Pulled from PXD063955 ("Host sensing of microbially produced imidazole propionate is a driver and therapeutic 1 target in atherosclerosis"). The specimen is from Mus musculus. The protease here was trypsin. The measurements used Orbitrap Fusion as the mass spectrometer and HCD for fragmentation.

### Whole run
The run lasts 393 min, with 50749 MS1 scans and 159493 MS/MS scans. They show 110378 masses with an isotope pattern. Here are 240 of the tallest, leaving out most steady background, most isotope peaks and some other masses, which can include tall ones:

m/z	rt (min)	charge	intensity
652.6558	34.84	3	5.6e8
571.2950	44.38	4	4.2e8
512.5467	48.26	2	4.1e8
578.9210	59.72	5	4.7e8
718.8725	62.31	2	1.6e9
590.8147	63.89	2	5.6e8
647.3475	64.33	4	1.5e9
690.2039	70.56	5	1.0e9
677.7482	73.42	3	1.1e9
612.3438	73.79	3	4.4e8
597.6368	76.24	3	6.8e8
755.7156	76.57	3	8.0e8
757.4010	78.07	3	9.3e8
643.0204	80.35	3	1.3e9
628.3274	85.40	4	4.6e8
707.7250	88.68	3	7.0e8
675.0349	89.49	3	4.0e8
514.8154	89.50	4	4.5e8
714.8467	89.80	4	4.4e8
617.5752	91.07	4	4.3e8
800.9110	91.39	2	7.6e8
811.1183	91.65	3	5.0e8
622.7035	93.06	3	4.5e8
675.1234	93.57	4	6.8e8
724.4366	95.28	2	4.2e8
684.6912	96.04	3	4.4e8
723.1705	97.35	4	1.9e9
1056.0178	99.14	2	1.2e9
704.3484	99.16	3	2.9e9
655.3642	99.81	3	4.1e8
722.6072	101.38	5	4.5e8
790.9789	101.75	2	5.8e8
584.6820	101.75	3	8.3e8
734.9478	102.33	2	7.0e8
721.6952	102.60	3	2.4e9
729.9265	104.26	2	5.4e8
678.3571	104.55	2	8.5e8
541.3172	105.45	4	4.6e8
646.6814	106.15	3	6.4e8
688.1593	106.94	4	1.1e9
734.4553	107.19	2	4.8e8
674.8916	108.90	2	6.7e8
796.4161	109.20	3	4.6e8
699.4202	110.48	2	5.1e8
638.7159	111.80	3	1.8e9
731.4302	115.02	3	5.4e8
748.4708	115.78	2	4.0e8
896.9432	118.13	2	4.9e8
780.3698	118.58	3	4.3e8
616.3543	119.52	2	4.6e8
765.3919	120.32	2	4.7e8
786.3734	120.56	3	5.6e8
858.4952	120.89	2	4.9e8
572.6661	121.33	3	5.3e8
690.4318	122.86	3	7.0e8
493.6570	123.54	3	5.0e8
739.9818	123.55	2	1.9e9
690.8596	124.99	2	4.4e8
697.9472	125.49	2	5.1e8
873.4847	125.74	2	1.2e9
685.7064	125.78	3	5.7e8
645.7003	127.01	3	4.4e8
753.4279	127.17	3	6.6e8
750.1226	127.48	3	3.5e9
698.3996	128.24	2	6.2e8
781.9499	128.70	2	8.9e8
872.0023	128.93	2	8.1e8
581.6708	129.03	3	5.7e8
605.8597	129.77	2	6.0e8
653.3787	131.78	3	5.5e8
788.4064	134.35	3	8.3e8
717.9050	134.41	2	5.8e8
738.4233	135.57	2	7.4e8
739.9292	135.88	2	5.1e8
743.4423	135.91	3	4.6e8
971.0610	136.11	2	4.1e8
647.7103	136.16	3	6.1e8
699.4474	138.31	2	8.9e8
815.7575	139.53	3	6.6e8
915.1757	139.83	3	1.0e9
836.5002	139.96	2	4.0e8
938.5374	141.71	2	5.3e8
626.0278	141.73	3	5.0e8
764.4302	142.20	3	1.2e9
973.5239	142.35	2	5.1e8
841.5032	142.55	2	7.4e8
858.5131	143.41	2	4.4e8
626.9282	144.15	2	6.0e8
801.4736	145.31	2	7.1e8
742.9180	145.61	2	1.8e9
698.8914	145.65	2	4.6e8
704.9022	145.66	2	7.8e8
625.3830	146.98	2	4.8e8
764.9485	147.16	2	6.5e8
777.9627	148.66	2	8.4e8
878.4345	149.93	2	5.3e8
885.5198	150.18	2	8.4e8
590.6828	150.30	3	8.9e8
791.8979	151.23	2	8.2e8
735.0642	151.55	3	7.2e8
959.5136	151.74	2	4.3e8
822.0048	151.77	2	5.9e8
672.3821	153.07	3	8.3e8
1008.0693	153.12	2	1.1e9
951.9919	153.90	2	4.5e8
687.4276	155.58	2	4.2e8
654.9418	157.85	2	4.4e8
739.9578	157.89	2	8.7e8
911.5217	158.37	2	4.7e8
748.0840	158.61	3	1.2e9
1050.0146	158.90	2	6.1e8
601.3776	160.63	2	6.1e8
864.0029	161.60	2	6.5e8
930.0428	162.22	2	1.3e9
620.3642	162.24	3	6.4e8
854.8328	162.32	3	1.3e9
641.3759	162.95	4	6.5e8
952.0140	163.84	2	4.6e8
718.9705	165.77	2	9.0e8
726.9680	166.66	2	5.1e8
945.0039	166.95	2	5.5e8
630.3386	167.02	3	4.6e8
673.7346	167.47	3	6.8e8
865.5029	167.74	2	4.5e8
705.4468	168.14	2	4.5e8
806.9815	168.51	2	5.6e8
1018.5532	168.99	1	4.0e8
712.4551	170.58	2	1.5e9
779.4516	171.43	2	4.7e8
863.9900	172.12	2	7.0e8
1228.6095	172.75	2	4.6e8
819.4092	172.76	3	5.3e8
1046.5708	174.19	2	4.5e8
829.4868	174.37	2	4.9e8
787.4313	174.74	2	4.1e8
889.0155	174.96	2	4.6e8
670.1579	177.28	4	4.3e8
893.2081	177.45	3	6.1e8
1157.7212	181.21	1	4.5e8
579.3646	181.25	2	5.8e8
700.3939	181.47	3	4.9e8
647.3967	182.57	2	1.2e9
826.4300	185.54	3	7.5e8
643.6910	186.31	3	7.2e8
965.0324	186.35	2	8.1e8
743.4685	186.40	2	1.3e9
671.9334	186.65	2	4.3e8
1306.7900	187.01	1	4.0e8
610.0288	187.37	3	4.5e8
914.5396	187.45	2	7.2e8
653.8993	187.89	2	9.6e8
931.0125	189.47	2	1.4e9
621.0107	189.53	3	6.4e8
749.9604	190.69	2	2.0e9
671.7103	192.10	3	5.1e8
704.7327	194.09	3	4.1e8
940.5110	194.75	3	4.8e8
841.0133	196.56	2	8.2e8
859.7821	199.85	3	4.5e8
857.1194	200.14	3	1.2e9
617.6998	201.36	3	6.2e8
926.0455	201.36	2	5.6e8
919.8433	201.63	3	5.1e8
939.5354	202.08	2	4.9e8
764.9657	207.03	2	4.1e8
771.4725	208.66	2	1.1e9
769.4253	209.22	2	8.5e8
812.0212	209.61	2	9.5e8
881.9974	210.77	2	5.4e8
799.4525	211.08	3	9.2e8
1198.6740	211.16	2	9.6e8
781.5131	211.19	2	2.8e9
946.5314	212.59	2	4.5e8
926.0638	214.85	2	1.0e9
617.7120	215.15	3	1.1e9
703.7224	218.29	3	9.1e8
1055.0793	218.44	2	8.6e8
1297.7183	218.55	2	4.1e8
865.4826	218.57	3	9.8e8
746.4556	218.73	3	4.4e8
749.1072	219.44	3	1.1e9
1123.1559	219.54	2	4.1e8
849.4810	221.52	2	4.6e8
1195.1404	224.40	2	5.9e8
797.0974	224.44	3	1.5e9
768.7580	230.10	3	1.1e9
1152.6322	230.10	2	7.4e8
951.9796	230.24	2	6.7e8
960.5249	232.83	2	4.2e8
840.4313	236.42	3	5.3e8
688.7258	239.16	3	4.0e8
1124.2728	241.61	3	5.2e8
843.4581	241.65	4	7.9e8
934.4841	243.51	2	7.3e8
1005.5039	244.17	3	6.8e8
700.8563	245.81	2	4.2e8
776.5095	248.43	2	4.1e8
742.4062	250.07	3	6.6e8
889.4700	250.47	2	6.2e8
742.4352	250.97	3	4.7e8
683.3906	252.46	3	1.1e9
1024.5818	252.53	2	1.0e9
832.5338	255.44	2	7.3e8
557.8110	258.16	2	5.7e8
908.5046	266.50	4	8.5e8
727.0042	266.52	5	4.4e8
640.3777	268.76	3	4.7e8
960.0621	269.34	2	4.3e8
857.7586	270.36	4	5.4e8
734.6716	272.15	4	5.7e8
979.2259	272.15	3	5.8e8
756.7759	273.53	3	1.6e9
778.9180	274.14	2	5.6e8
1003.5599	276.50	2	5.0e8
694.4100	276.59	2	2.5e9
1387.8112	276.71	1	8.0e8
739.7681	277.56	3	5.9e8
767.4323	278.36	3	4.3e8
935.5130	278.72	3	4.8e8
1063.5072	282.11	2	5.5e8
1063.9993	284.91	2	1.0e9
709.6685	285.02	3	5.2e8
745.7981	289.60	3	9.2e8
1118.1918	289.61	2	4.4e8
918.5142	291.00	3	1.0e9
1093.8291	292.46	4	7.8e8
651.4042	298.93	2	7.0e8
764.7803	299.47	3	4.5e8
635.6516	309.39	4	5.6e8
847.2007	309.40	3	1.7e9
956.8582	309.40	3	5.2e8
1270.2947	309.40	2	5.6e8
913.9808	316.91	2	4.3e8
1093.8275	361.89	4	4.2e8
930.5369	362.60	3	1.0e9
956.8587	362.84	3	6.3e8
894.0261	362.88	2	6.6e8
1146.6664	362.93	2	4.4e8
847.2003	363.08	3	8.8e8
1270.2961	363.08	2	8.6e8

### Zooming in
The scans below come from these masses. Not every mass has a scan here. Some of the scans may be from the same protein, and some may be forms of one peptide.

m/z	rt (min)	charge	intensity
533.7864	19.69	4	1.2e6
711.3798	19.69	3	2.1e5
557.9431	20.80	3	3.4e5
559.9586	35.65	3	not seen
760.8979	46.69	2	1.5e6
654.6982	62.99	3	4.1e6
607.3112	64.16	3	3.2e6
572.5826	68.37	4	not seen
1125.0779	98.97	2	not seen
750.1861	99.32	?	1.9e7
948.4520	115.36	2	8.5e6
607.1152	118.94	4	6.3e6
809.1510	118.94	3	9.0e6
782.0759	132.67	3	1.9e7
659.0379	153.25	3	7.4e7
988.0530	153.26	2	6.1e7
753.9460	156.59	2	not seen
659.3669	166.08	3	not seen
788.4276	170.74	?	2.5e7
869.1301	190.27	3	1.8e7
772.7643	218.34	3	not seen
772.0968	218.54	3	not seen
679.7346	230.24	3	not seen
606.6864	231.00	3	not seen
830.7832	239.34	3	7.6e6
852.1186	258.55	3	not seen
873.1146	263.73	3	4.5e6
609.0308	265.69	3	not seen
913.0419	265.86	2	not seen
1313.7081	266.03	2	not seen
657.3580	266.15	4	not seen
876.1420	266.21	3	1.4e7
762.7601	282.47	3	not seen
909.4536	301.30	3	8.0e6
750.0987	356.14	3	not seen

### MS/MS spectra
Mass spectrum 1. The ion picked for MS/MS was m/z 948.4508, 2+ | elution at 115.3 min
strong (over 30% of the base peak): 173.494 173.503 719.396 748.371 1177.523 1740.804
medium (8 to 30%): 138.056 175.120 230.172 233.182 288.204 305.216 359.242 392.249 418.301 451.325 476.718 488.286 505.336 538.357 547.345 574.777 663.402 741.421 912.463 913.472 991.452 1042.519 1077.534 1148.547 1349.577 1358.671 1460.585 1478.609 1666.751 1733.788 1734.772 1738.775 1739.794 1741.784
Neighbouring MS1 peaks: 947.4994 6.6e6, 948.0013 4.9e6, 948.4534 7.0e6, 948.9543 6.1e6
Leading candidate: [TMTpro]-IEGDGEQDMEEIAR
ID confidence: very high
Source protein: Caldesmon 1 (Cald1, E9QA15)
Assignments: 175.120 (y1), 359.242 (y3), 488.286 (y4), 748.371 (y6), 991.452 (y8), 1177.523 (y10), 1349.577 (y12), 1478.609 (y13), 418.301 (b1), 547.345 (b2), 719.396 (b4), 1148.547 (b8), 305.216 (intact tag)

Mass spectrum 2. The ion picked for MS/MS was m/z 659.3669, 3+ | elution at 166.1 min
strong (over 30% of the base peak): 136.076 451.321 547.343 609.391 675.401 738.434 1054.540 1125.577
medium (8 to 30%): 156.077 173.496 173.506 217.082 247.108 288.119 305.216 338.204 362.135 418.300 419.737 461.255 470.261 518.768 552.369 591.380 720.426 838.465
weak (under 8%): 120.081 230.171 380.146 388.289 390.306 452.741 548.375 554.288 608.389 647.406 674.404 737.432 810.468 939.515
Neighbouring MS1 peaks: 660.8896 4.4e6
Leading candidate: [TMTpro]-LEQYTN[Deamidated]AIEGTK[TMTpro]
ID confidence: very high
Source protein: Caldesmon 1 (Cald1, E9QA15)
Assignments: 451.321 (y1), 552.369 (y2), 609.391 (y3), 738.434 (y4), 418.300 (b1), 547.343 (b2), 675.401 (b3), 838.465 (b4), 939.515 (b5), 1054.540 (b6), 1125.577 (b7), 591.380 (y3-18), 720.426 (y4-18), 390.306 (a1), 647.406 (a3), 810.468 (a4), 217.082 (internal TN[Deamidated]), 288.119 (internal TN[Deamidated]A), 362.135 (internal YTN[Deamidated]-18), 380.146 (internal YTN[Deamidated]), 136.076 (imm(Y)), 305.216 (intact tag)

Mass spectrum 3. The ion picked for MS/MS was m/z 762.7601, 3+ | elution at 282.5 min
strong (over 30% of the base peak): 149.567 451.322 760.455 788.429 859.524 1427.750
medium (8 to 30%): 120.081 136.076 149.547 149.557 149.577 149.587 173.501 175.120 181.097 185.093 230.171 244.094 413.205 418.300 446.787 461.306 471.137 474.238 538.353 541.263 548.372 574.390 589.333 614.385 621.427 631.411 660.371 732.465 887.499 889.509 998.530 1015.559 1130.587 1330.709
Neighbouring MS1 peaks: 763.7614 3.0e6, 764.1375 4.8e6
Leading candidate: [TMTpro]-GVIGEVPSLDQVQAALTER
ID confidence: very high
Source protein: Separin (Espl1, P60330)
Assignments: 175.120 (y1), 589.333 (y5), 660.371 (y6), 788.429 (y7), 887.499 (y8), 1015.559 (y9), 1130.587 (y10), 1330.709 (y12), 1427.750 (y13), 461.306 (b2), 574.390 (b3), 631.411 (b4), 760.455 (b5), 859.524 (b6), 998.530 (y9-17), 732.465 (a5), 185.093 (internal PS), 244.094 (internal DQ), 413.205 (internal EVPS), 541.263 (internal PSLDQ)

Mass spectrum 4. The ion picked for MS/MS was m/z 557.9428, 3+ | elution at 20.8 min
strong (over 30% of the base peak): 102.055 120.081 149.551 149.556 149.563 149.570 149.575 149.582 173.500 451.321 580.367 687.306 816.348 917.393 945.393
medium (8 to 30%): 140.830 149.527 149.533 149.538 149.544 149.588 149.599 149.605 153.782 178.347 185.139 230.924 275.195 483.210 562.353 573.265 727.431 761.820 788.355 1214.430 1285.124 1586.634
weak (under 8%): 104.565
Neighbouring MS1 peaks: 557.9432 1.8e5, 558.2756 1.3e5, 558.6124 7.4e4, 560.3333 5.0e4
Leading candidate: RGETENEEFEK[TMTpro]
ID confidence: very high
Source protein: Caldesmon 1 (Cald1, E9QA15)
Assignments: 451.321 (y1), 580.367 (y2), 727.431 (y3), 573.265 (b5), 687.306 (b6), 816.348 (b7), 945.393 (b8), 562.353 (y2-18), 788.355 (a7), 917.393 (a8), 102.055 (imm(E)), 120.081 (imm(F))

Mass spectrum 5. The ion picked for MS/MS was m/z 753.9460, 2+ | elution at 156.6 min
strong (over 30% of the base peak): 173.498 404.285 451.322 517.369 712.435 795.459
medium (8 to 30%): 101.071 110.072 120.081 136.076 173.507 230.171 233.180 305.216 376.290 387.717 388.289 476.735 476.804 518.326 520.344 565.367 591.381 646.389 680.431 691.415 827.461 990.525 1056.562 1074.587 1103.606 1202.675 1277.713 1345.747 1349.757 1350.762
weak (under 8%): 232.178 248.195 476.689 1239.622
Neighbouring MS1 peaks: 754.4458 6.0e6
Leading candidate: [TMTpro]-VLYDFNK[TMTpro]
ID confidence: very high
Source protein: U3 small nucleolar ribonucleoprotein protein MPP10 (Mphosph10, Q810V0)
Assignments: 451.322 (y1), 565.367 (y2), 712.435 (y3), 827.461 (y4), 990.525 (y5), 1103.606 (y6), 404.285 (b1), 517.369 (b2), 680.431 (b3), 795.459 (b4), 1056.562 (b6), 376.290 (a1), 120.081 (imm(F)), 136.076 (imm(Y)), 305.216 (intact tag)

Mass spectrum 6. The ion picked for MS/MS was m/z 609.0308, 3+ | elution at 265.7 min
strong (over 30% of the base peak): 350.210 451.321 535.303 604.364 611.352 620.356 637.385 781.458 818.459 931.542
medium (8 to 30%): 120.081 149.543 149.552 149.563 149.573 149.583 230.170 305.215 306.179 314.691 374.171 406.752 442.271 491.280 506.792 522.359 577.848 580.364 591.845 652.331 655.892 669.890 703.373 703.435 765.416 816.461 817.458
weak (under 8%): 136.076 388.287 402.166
Leading candidate: [TMTpro]-DALVDIIGIC[Carbamidomethyl]K[TMTpro]
ID confidence: very high
Source protein: Replication protein A 70 kDa DNA-binding subunit (Rpa1, Q8VEE4)
Assignments: 451.321 (y1), 611.352 (y2), 306.179 (y2^2), 781.458 (y4), 491.280 (b2), 604.364 (b3), 703.435 (b4), 818.459 (b5), 931.542 (b6), 305.215 (intact tag)

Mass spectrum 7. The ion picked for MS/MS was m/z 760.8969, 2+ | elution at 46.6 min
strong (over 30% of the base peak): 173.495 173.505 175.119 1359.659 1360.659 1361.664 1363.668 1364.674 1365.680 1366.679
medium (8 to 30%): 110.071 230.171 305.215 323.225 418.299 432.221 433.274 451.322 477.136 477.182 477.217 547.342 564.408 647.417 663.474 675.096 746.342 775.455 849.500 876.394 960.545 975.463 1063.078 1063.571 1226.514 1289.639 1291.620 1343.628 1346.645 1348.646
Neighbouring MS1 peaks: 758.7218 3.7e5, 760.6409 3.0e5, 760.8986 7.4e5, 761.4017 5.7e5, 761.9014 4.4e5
Leading candidate: [TMTpro]-LEVEGQEQER
ID confidence: high
Source protein: Caldesmon 1 (Cald1, E9QA15)
Assignments: 175.119 (y1), 432.221 (y3), 746.342 (y6), 418.299 (b1), 547.342 (b2), 775.455 (b4), 305.215 (intact tag)

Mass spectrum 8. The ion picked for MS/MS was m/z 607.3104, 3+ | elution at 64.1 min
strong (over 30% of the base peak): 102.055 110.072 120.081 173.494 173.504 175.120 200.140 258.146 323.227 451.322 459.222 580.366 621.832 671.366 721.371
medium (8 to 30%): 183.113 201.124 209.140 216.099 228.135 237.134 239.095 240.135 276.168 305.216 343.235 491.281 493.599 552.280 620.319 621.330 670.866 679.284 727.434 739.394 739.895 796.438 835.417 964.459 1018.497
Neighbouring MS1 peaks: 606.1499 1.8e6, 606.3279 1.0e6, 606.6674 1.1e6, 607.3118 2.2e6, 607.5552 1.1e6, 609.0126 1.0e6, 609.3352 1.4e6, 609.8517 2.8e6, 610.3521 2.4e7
Compared with scan 4, the neutral mass is about 148.10 Da heavier. The peaks in common include scan 4's y1, y2 and y3. Shifted by that mass: scan 4's b5 to 721.371 (b4 here), b6 to 835.417 (b5 here), b7 to 964.459 (b6 here).
Leading candidate: [TMTpro]-GETENEEFEK[TMTpro]
ID confidence: very high
Source protein: Caldesmon 1 (Cald1, E9QA15)
Assignments: 451.322 (y1), 580.366 (y2), 727.434 (y3), 491.281 (b2), 721.371 (b4), 835.417 (b5), 964.459 (b6), 102.055 (imm(E)), 120.081 (imm(F)), 305.216 (intact tag)

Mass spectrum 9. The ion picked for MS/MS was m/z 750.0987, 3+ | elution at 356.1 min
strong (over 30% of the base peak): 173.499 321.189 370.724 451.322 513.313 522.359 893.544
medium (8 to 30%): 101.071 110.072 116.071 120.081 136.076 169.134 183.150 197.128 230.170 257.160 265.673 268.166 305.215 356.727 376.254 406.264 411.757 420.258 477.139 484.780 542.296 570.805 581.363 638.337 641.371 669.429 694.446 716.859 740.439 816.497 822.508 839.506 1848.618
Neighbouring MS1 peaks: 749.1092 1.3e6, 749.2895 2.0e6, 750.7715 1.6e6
Leading candidate: [TMTpro]-YLIGAAPVAYGLPISLQTP
ID confidence: high
Source protein: Separin (Espl1, P60330)
Assignments: 116.071 (y1), 581.363 (b2), 694.446 (b3), 822.508 (b5), 893.544 (b6), 101.071 (imm(Q)), 136.076 (imm(Y)), 305.215 (intact tag)
Apparently also in the isolation window: [TMTpro]-AHQVVEDGYEFFAK[TMTpro] (3+), giving 451.322 (y1), 513.313 (b2), 522.359 (y2), 641.371 (b3), 669.429 (y3), 740.439 (b4), 816.497 (y4), 839.506 (b5)

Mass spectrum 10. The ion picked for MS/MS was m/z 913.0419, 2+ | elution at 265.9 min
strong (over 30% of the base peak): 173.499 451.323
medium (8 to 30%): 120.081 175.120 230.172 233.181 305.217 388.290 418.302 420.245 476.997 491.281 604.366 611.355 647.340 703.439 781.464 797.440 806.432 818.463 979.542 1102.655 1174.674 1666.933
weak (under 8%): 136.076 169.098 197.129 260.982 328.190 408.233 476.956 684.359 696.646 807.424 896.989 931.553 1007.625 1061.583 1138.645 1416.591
The same neutral mass as scan 6, at another charge and at about the same time. Shared peaks include scan 6's b2, b3, b4, b5, b6, y1, y2 and y4.
Leading candidate: [TMTpro]-DALVDIIGIC[Carbamidomethyl]K[TMTpro]
ID confidence: very high
Source protein: Replication protein A 70 kDa DNA-binding subunit (Rpa1, Q8VEE4)
Assignments: 451.323 (y1), 611.355 (y2), 781.464 (y4), 1007.625 (y6), 420.245 (b1), 491.281 (b2), 604.366 (b3), 703.439 (b4), 818.463 (b5), 931.553 (b6), 328.190 (internal LVD), 305.217 (intact tag)

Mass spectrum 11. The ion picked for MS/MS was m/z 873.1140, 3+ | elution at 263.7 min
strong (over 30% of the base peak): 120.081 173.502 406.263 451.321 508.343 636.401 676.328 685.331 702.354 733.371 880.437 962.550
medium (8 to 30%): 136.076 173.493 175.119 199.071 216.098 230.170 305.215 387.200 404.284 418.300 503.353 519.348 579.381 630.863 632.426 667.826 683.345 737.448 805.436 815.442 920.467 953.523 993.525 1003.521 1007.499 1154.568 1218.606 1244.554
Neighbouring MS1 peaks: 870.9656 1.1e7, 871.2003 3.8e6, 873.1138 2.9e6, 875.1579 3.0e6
Leading candidate: [TMTpro]-ILTSQDVQALAC[Carbamidomethyl]GLC[Carbamidomethyl]PAQPDR
ID confidence: high
Source protein: Separin (Espl1, P60330)
Assignments: 175.119 (y1), 387.200 (y3), 683.345 (y6), 1244.554 (y11), 418.300 (b1), 632.426 (b3), 962.550 (b6), 305.215 (intact tag)

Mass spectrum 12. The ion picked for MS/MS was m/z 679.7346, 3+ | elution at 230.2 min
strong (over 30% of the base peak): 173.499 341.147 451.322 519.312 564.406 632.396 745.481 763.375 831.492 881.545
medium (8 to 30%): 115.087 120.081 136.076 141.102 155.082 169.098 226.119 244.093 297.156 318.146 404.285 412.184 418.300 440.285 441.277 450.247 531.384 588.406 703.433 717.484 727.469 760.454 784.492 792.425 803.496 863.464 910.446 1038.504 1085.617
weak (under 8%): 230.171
Leading candidate: [TMTpro]-VDLLPQDAPGYLK[TMTpro]
ID confidence: very high
Source protein: Nitric oxide-associated protein 1 (Noa1, Q9JJG9)
Assignments: 451.322 (y1), 564.406 (y2), 727.469 (y3), 784.492 (y4), 881.545 (y5), 441.277 (y5^2), 404.285 (b1), 519.312 (b2), 632.396 (b3), 745.481 (b4), 1085.617 (b7), 717.484 (a4), 141.102 (internal AP-28), 155.082 (internal PG), 169.098 (internal AP), 226.119 (internal PQ), 244.093 (internal QD), 318.146 (internal PGY), 341.147 (internal PQD), 412.184 (internal PQDA), 136.076 (imm(Y))

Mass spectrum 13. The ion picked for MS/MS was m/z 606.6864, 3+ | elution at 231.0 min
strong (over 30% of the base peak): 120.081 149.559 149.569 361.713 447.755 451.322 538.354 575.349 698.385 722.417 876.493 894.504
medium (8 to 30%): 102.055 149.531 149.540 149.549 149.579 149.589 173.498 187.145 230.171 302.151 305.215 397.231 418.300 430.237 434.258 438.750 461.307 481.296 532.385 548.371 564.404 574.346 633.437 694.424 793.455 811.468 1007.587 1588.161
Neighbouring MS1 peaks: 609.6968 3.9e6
Leading candidate: [TMTpro]-GVNFATLLC[Carbamidomethyl]SK[TMTpro]
ID confidence: very high
Source protein: Separin (Espl1, P60330)
Assignments: 451.322 (y1), 538.354 (y2), 698.385 (y3), 811.468 (y4), 461.307 (b2), 575.349 (b3), 722.417 (b4), 793.455 (b5), 894.504 (b6), 1007.587 (b7), 397.231 (y4-18^2), 876.493 (b6-18), 694.424 (a4), 120.081 (imm(F)), 305.215 (intact tag)

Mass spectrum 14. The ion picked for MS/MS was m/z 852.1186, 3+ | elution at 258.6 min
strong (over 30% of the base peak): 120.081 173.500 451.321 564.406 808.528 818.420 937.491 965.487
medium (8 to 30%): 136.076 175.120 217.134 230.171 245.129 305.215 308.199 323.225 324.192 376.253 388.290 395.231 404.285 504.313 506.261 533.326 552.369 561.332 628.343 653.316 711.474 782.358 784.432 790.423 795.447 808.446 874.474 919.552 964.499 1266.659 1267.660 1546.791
Leading candidate: [TMTpro]-AQGPC[Carbamidomethyl]FPPLSEEEPFLK[TMTpro]
ID confidence: very high
Source protein: Separin (Espl1, P60330)
Assignments: 451.321 (y1), 564.406 (y2), 711.474 (y3), 808.528 (y4), 795.447 (y11^2), 376.253 (b1), 504.313 (b2), 561.332 (b3), 818.420 (b5), 965.487 (b6), 919.552 (y5-18), 790.423 (a5), 937.491 (a6), 217.134 (internal FP-28), 245.129 (internal FP), 308.199 (internal PPL), 395.231 (internal PPLS), 653.316 (internal PPLSEE), 120.081 (imm(F)), 305.215 (intact tag)

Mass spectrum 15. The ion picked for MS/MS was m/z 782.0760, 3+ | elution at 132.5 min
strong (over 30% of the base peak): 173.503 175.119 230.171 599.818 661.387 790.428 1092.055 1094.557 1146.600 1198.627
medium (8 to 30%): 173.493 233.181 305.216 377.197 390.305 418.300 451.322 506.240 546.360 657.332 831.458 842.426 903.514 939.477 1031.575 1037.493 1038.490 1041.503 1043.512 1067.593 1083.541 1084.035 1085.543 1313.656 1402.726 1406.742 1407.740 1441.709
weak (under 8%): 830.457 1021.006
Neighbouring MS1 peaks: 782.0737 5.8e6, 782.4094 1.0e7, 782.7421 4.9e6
Leading candidate: [TMTpro]-LQDEIQNMK[TMTpro]EEMAR selected as M+1
ID confidence: high
Source protein: Vimentin (Vim, P20152)
Assignments: 175.119 (y1), 377.197 (y3), 506.240 (y4), 1067.593 (y6), 1198.627 (y7), 599.818 (y7^2), 418.300 (b1), 546.360 (b2), 661.387 (b3), 790.428 (b4), 903.514 (b5), 1031.575 (b6), 390.305 (a1), 305.216 (intact tag)

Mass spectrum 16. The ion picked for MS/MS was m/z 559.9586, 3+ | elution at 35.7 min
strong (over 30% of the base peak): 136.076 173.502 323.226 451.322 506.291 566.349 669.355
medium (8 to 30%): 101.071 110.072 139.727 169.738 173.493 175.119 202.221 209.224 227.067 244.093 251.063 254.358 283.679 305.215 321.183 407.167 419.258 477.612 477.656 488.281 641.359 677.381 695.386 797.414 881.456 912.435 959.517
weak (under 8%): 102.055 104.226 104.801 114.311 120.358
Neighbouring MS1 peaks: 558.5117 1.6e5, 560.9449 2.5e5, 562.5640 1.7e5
Leading candidate: [TMTpro]-NSYQDAEDK[TMTpro]
ID confidence: very high
Source protein: Caldesmon 1 (Cald1, E9QA15)
Assignments: 451.322 (y1), 566.349 (y2), 283.679 (y2^2), 695.386 (y3), 881.456 (y5), 419.258 (b1), 506.291 (b2), 669.355 (b3), 797.414 (b4), 912.435 (b5), 677.381 (y3-18), 488.281 (b2-18), 641.359 (a3), 244.093 (internal QD), 101.071 (imm(Q)), 102.055 (imm(E)), 136.076 (imm(Y)), 305.215 (intact tag)

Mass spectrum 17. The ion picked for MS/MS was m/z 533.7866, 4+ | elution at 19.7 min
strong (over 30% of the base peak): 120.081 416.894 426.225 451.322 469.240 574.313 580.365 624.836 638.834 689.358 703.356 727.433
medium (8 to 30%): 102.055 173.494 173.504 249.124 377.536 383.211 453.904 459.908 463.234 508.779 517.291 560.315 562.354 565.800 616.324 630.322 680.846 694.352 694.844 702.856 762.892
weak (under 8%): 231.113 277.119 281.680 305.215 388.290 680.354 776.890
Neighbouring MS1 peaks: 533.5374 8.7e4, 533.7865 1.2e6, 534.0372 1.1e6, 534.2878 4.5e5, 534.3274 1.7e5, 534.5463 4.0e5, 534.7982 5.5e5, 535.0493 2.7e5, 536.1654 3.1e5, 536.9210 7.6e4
Relative to scan 8, this peptide measures about 312.21 Da heavier. The peaks in common include that scan's y1, y2 and y3.
Leading candidate: [TMTpro]-RRGETENEEFEK[TMTpro]
ID confidence: very high
Source protein: Caldesmon 1 (Cald1, E9QA15)
Assignments: 451.322 (y1), 580.365 (y2), 727.433 (y3), 517.291 (b6^2), 574.313 (b7^2), 383.211 (b7^3), 638.834 (b8^2), 426.225 (b8^3), 703.356 (b9^2), 469.240 (b9^3), 776.890 (b10^2), 562.354 (y2-18), 281.680 (y2-18^2), 508.779 (b6-17^2), 565.800 (b7-17^2), 630.322 (b8-17^2), 694.352 (b9-18^2), 694.844 (b9-17^2), 249.124 (internal EF-28), 277.119 (internal EF), 102.055 (imm(E)), 120.081 (imm(F)), 305.215 (intact tag)

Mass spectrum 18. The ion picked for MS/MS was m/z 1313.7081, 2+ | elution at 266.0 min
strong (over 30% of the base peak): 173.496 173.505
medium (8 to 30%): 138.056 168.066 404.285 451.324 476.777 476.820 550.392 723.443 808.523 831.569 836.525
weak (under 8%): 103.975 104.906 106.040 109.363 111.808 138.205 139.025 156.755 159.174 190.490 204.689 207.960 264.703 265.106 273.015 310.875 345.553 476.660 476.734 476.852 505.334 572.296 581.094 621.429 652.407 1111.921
Leading candidate: [TMTpro]-VTFALPDDEAEDTSPLAVK[TMTpro]
ID confidence: very high
Source protein: U3 small nucleolar ribonucleoprotein protein MPP10 (Mphosph10, Q810V0)
Assignments: 451.324 (y1), 550.392 (y2), 621.429 (y3), 831.569 (y5), 404.285 (b1), 505.334 (b2), 652.407 (b3), 723.443 (b4), 836.525 (b5)

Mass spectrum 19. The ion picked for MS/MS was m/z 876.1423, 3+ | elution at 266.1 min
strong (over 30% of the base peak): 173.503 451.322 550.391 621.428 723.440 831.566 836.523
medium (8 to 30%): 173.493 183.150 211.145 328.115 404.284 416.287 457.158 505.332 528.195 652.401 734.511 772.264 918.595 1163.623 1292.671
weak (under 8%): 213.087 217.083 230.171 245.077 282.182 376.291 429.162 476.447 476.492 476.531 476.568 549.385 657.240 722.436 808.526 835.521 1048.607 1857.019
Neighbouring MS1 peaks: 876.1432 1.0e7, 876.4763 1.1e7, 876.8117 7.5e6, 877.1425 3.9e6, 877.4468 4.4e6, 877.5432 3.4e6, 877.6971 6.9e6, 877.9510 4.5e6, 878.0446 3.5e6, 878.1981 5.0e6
Same neutral mass as scan 18, at another charge and at about the same time. Recurring here: that scan's b2, b3, b4, b5, y1, y2, y3 and y5.
Leading candidate: [TMTpro]-VTFALPDDEAEDTSPLAVK[TMTpro]
ID confidence: very high
Source protein: U3 small nucleolar ribonucleoprotein protein MPP10 (Mphosph10, Q810V0)
Assignments: 451.322 (y1), 550.391 (y2), 621.428 (y3), 734.511 (y4), 831.566 (y5), 416.287 (y5^2), 918.595 (y6), 404.284 (b1), 505.332 (b2), 652.401 (b3), 723.440 (b4), 836.523 (b5), 1048.607 (b7), 1163.623 (b8), 1292.671 (b9), 376.291 (a1), 808.526 (a5), 183.150 (internal LP-28), 211.145 (internal LP), 213.087 (internal PD), 217.083 (internal DT), 245.077 (internal DE), 282.182 (internal ALP), 328.115 (internal PDD), 457.158 (internal PDDE), 528.195 (internal PDDEA), 657.240 (internal PDDEAE)

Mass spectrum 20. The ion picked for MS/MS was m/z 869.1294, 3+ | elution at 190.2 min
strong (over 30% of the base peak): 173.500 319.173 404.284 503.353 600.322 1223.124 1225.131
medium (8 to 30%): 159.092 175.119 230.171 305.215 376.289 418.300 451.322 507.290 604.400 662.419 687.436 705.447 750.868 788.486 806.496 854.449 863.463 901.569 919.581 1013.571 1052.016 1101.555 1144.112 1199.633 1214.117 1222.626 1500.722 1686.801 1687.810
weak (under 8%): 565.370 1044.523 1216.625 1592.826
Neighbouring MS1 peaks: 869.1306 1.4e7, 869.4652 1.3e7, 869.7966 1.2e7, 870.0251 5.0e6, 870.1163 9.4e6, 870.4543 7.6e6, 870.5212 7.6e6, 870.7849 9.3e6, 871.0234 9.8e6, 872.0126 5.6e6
Leading candidate: [TMTpro]-VVTTTLWGEDADK[TMTpro]FDGSR
ID confidence: very high
Source protein: Replication protein A 70 kDa DNA-binding subunit (Rpa1, Q8VEE4)
Assignments: 175.119 (y1), 319.173 (y3), 1013.571 (y6), 507.290 (y6^2), 1199.633 (y8), 600.322 (y8^2), 1500.722 (y11), 750.868 (y11^2), 1686.801 (y12), 1052.016 (y16^2), 1101.555 (y17^2), 404.284 (b1), 503.353 (b2), 604.400 (b3), 705.447 (b4), 806.496 (b5), 919.581 (b6), 1592.826 (b12), 1144.112 (b15^2), 687.436 (b4-18), 788.486 (b5-18), 901.569 (b6-18), 376.289 (a1), 863.463 (parent-17^3), 159.092 (imm(W)), 305.215 (intact tag), 1687.810 (y12 13C)

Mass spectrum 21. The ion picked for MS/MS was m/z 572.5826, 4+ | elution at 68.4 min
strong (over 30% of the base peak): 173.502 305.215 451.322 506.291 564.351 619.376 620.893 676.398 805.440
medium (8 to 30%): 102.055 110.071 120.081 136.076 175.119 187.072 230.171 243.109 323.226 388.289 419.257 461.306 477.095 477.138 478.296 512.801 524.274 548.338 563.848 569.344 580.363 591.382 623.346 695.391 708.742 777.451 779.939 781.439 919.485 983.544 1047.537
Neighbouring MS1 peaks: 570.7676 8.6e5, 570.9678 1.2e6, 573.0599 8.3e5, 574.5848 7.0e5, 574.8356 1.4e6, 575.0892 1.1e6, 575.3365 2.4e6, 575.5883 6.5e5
Leading candidate: [TMTpro]-GGSLGENQIK[TMTpro]DEK[TMTpro]
ID confidence: very high
Source protein: a variant or close relative of Caldesmon 1 (Cald1, E9QA15)
Assignments: 451.322 (y1), 580.363 (y2), 695.391 (y3), 564.351 (y4^2), 620.893 (y5^2), 419.257 (b2), 506.291 (b3), 619.376 (b4), 676.398 (b5), 805.440 (b6), 919.485 (b7), 1047.537 (b8), 478.296 (a3), 591.382 (a4), 187.072 (internal GE), 243.109 (internal NQ), 548.338 (internal K[TMTpro]D), 102.055 (imm(E)), 305.215 (intact tag)

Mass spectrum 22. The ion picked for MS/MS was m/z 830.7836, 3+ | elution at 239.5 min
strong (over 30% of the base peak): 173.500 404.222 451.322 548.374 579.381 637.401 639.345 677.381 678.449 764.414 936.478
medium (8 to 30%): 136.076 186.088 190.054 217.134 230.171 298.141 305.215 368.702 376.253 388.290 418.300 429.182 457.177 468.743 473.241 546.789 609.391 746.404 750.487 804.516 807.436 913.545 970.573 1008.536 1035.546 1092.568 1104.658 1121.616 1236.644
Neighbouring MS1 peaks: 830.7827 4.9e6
Leading candidate: [TMTpro]-AATESPFLDYGENLVQK[TMTpro]
ID confidence: very high
Source protein: Separin (Espl1, P60330)
Assignments: 451.322 (y1), 579.381 (y2), 678.449 (y3), 376.253 (b1), 677.381 (b4), 764.414 (b5), 1008.536 (b7), 1121.616 (b8), 1236.644 (b9), 746.404 (b5-18), 473.241 (internal PFLD), 136.076 (imm(Y)), 305.215 (intact tag)
Apparently also in the isolation window: [TMTpro]-GYNPAEVGLEGQGYLWK[TMTpro] (3+), giving 637.401 (y2), 639.345 (b3), 750.487 (y3), 807.436 (b5), 913.545 (y4), 936.478 (b6), 970.573 (y5), 1035.546 (b7), 1092.568 (b8)

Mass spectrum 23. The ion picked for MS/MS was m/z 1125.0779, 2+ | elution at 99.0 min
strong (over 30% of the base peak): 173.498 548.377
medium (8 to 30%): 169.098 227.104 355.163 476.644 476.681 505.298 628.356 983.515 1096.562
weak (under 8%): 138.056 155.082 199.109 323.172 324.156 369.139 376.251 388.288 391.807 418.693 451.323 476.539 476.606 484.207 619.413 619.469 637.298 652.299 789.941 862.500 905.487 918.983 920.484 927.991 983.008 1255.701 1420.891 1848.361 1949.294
Leading candidate: unidentified

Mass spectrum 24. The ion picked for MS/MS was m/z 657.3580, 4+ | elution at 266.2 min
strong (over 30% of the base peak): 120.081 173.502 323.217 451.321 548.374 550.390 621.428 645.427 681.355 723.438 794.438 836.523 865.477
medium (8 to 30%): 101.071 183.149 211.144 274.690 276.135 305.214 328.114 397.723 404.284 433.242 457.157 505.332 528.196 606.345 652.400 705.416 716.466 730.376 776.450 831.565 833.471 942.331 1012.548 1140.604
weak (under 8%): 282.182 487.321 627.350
Same neutral mass as scan 18, in a different charge state and at about the same time. Shared peaks include that scan's b2, b3, b4, b5, y1, y2, y3 and y5.
Leading candidate: [TMTpro]-VTFALPDDEAEDTSPLAVK[TMTpro]
ID confidence: very high
Source protein: U3 small nucleolar ribonucleoprotein protein MPP10 (Mphosph10, Q810V0)
Assignments: 451.321 (y1), 550.390 (y2), 621.428 (y3), 831.565 (y5), 404.284 (b1), 505.332 (b2), 652.400 (b3), 723.438 (b4), 836.523 (b5), 487.321 (b2-18), 183.149 (internal LP-28), 211.144 (internal LP), 282.182 (internal ALP), 328.114 (internal PDD), 457.157 (internal PDDE), 528.196 (internal PDDEA), 120.081 (imm(F)), 305.214 (intact tag)
Apparently also in the isolation window: [TMTpro]-GGFDLAFQLAPPK[TMTpro] (3+), giving 548.374 (y2), 645.427 (y3), 681.355 (b4), 716.466 (y4), 794.438 (b5), 865.477 (b6), 1012.548 (b7), 1140.604 (b8)

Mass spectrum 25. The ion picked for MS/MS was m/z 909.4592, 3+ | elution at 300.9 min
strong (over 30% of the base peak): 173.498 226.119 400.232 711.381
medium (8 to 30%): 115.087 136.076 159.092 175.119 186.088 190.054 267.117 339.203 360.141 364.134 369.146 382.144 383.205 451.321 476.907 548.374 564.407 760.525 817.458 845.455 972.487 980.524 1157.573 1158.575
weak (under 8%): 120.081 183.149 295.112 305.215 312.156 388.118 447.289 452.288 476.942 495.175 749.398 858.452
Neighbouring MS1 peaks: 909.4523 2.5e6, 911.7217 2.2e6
Leading candidate: none found

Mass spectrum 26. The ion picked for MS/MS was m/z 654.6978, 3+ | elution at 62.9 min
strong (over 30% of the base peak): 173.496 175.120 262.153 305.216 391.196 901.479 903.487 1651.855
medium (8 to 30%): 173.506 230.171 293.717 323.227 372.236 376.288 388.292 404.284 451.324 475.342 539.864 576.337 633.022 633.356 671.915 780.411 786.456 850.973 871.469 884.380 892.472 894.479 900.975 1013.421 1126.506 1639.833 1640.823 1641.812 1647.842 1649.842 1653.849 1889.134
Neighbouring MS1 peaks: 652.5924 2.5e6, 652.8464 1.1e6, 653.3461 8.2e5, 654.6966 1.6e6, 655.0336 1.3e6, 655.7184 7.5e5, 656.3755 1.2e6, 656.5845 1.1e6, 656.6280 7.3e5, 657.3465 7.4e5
Leading candidate: [TMTpro]-VK[TMTpro]LETYNDESR
ID confidence: very high
Source protein: Replication protein A 70 kDa DNA-binding subunit (Rpa1, Q8VEE4)
Assignments: 175.120 (y1), 262.153 (y2), 391.196 (y3), 884.380 (y7), 1013.421 (y8), 1126.506 (y9), 404.284 (b1), 475.342 (b3^2), 539.864 (b4^2), 671.915 (b6^2), 786.456 (b8^2), 850.973 (b9^2), 376.288 (a1), 305.216 (intact tag)

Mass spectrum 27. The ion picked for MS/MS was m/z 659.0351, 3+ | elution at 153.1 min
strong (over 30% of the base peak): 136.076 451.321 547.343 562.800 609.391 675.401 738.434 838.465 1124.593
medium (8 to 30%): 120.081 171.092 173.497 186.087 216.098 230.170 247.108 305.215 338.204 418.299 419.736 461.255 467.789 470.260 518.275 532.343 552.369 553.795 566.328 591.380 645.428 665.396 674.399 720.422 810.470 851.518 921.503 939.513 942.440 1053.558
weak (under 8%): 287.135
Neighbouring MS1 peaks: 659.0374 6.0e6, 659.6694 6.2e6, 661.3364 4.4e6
Relative to scan 2, this peptide measures about 1.00 Da lighter. Recurring here: that scan's b2, b3, b4, b5, y1, y2, y3 and y4. Moved by the same mass: that scan's b6 to 1053.558, b7 to 1124.593.
Leading candidate: [TMTpro]-LEQYTNAIEGTK[TMTpro]
ID confidence: very high
Source protein: Caldesmon 1 (Cald1, E9QA15)
Assignments: 451.321 (y1), 552.369 (y2), 609.391 (y3), 738.434 (y4), 851.518 (y5), 418.299 (b1), 547.343 (b2), 675.401 (b3), 838.465 (b4), 939.513 (b5), 1053.558 (b6), 1124.593 (b7), 591.380 (y3-18), 720.422 (y4-18), 921.503 (b5-18), 810.470 (a4), 186.087 (internal NA), 216.098 (internal TN), 287.135 (internal TNA), 136.076 (imm(Y)), 305.215 (intact tag)

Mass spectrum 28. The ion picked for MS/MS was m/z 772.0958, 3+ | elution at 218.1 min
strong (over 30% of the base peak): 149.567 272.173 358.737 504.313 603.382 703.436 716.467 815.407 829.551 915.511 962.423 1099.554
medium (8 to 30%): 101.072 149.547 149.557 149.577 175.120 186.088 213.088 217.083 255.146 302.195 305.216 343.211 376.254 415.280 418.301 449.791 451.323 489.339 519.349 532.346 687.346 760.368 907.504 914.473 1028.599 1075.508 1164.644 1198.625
Leading candidate: [TMTpro]-AQVLLSEAVGQVQSQEAPR
ID confidence: very high
Source protein: Separin (Espl1, P60330)
Assignments: 175.120 (y1), 272.173 (y2), 343.211 (y3), 687.346 (y6), 815.407 (y7), 914.473 (y8), 1099.554 (y10), 1198.625 (y11), 376.254 (b1), 504.313 (b2), 603.382 (b3), 716.467 (b4), 829.551 (b5), 255.146 (y2-17), 1028.599 (b7-17), 186.088 (internal GQ), 217.083 (internal SE), 101.072 (imm(Q)), 305.216 (intact tag)
Apparently also in the isolation window: [TMTpro]-LTPSPDIIVLSDNEASSPR (3+), giving 519.349 (b2), 703.436 (b4), 760.368 (y7), 915.511 (b6), 962.423 (y9), 1075.508 (y10)

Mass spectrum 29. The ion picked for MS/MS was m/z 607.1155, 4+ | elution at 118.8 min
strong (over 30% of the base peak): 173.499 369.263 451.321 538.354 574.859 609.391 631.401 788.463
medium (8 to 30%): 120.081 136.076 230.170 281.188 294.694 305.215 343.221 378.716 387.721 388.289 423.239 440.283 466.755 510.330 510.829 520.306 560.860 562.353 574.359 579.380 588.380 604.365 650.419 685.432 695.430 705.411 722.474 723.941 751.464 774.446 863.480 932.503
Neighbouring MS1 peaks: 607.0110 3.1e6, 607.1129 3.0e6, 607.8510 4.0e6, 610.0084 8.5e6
Leading candidate: [TMTpro]-K[TMTpro]PWQLQGEVTAQK[TMTpro]
ID confidence: very high
Source protein: U3 small nucleolar ribonucleoprotein protein MPP10 (Mphosph10, Q810V0)
Assignments: 451.321 (y1), 579.380 (y2), 650.419 (y3), 751.464 (y4), 369.263 (b1^2), 510.829 (b3^2), 574.859 (b4^2), 631.401 (b5^2), 695.430 (b6^2), 723.941 (b7^2), 788.463 (b8^2), 562.353 (y2-17), 305.215 (intact tag)

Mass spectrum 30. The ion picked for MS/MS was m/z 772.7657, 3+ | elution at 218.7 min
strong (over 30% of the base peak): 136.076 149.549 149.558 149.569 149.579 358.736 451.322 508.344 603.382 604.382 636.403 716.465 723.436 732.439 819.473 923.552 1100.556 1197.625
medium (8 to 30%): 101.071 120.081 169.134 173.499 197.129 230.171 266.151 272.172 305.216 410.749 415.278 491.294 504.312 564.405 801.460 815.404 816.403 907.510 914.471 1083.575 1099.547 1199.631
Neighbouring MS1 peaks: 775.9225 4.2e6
Leading candidate: [TMTpro]-AQVLLSEAVGQVQSQEAPR selected as M+2
ID confidence: high
Source protein: Separin (Espl1, P60330)
Assignments: 272.172 (y2), 815.404 (y7), 914.471 (y8), 1099.547 (y10), 504.312 (b2), 603.382 (b3), 716.465 (b4), 101.071 (imm(Q)), 305.216 (intact tag), 604.382 (b3 13C), 816.403 (y7 13C), 1100.556 (y10 13C)

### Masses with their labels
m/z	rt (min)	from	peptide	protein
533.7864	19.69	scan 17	[TMTpro]-RRGETENEEFEK[TMTpro]	Cald1
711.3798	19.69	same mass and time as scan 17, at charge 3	[TMTpro]-RRGETENEEFEK[TMTpro]	Cald1
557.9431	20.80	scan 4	RGETENEEFEK[TMTpro]	Cald1
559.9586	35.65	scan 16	[TMTpro]-NSYQDAEDK[TMTpro]	Cald1
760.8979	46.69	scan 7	[TMTpro]-LEVEGQEQER	Cald1
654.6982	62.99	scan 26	[TMTpro]-VK[TMTpro]LETYNDESR	Rpa1
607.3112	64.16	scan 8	[TMTpro]-GETENEEFEK[TMTpro]	Cald1
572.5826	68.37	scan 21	[TMTpro]-GGSLGENQIK[TMTpro]DEK[TMTpro]	a variant or close relative of Cald1
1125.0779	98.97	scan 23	unlabelled	-
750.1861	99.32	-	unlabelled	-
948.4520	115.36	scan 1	[TMTpro]-IEGDGEQDMEEIAR	Cald1
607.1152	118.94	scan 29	[TMTpro]-K[TMTpro]PWQLQGEVTAQK[TMTpro]	Mphosph10
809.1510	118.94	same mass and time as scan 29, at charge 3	[TMTpro]-K[TMTpro]PWQLQGEVTAQK[TMTpro]	Mphosph10
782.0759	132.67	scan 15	[TMTpro]-LQDEIQNMK[TMTpro]EEMAR selected as M+1	Vim
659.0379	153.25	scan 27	[TMTpro]-LEQYTNAIEGTK[TMTpro]	Cald1
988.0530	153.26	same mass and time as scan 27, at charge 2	[TMTpro]-LEQYTNAIEGTK[TMTpro]	Cald1
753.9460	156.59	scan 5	[TMTpro]-VLYDFNK[TMTpro]	Mphosph10
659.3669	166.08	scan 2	[TMTpro]-LEQYTN[Deamidated]AIEGTK[TMTpro]	Cald1
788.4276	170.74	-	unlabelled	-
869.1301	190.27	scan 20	[TMTpro]-VVTTTLWGEDADK[TMTpro]FDGSR	Rpa1
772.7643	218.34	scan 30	[TMTpro]-AQVLLSEAVGQVQSQEAPR selected as M+2	Espl1
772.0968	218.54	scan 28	[TMTpro]-AQVLLSEAVGQVQSQEAPR	Espl1
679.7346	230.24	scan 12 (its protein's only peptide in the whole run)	[TMTpro]-VDLLPQDAPGYLK[TMTpro]	Noa1 (rests on one peptide)
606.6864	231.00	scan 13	[TMTpro]-GVNFATLLC[Carbamidomethyl]SK[TMTpro]	Espl1
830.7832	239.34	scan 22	[TMTpro]-AATESPFLDYGENLVQK[TMTpro]	Espl1
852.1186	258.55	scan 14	[TMTpro]-AQGPC[Carbamidomethyl]FPPLSEEEPFLK[TMTpro]	Espl1
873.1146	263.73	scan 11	[TMTpro]-ILTSQDVQALAC[Carbamidomethyl]GLC[Carbamidomethyl]PAQPDR	Espl1
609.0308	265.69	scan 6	[TMTpro]-DALVDIIGIC[Carbamidomethyl]K[TMTpro]	Rpa1
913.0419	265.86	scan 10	[TMTpro]-DALVDIIGIC[Carbamidomethyl]K[TMTpro]	Rpa1
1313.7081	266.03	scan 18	[TMTpro]-VTFALPDDEAEDTSPLAVK[TMTpro]	Mphosph10
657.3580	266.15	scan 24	[TMTpro]-VTFALPDDEAEDTSPLAVK[TMTpro]	Mphosph10
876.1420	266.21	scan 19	[TMTpro]-VTFALPDDEAEDTSPLAVK[TMTpro]	Mphosph10
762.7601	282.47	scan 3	[TMTpro]-GVIGEVPSLDQVQAALTER	Espl1
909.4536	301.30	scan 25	unlabelled	-
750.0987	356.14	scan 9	[TMTpro]-YLIGAAPVAYGLPISLQTP	Espl1

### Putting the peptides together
- Scans 1, 2, 4, 7, 8, 16, 17, 21 and 27: 8 peptides of Caldesmon 1 (Cald1, E9QA15) or of its close relatives.
- Scans 3, 9, 11, 13, 14, 22, 28 and 30: 7 peptides of Separin (Espl1, P60330). These scans cover residues 6-16, 959-975, 1081-1097, 1844-1883, 1973-1991 and 2100-2118 of its 2118 residues.
- Scans 5, 18, 19, 24 and 29: 3 peptides of U3 small nucleolar ribonucleoprotein protein MPP10 (Mphosph10, Q810V0). These scans cover residues 45-51, 333-351 and 383-395 of its 681 residues.
- Scans 6, 10, 20 and 26: 3 peptides of Replication protein A 70 kDa DNA-binding subunit (Rpa1, Q8VEE4). These scans cover residues 323-333, 364-381 and 585-595 of its 623 residues.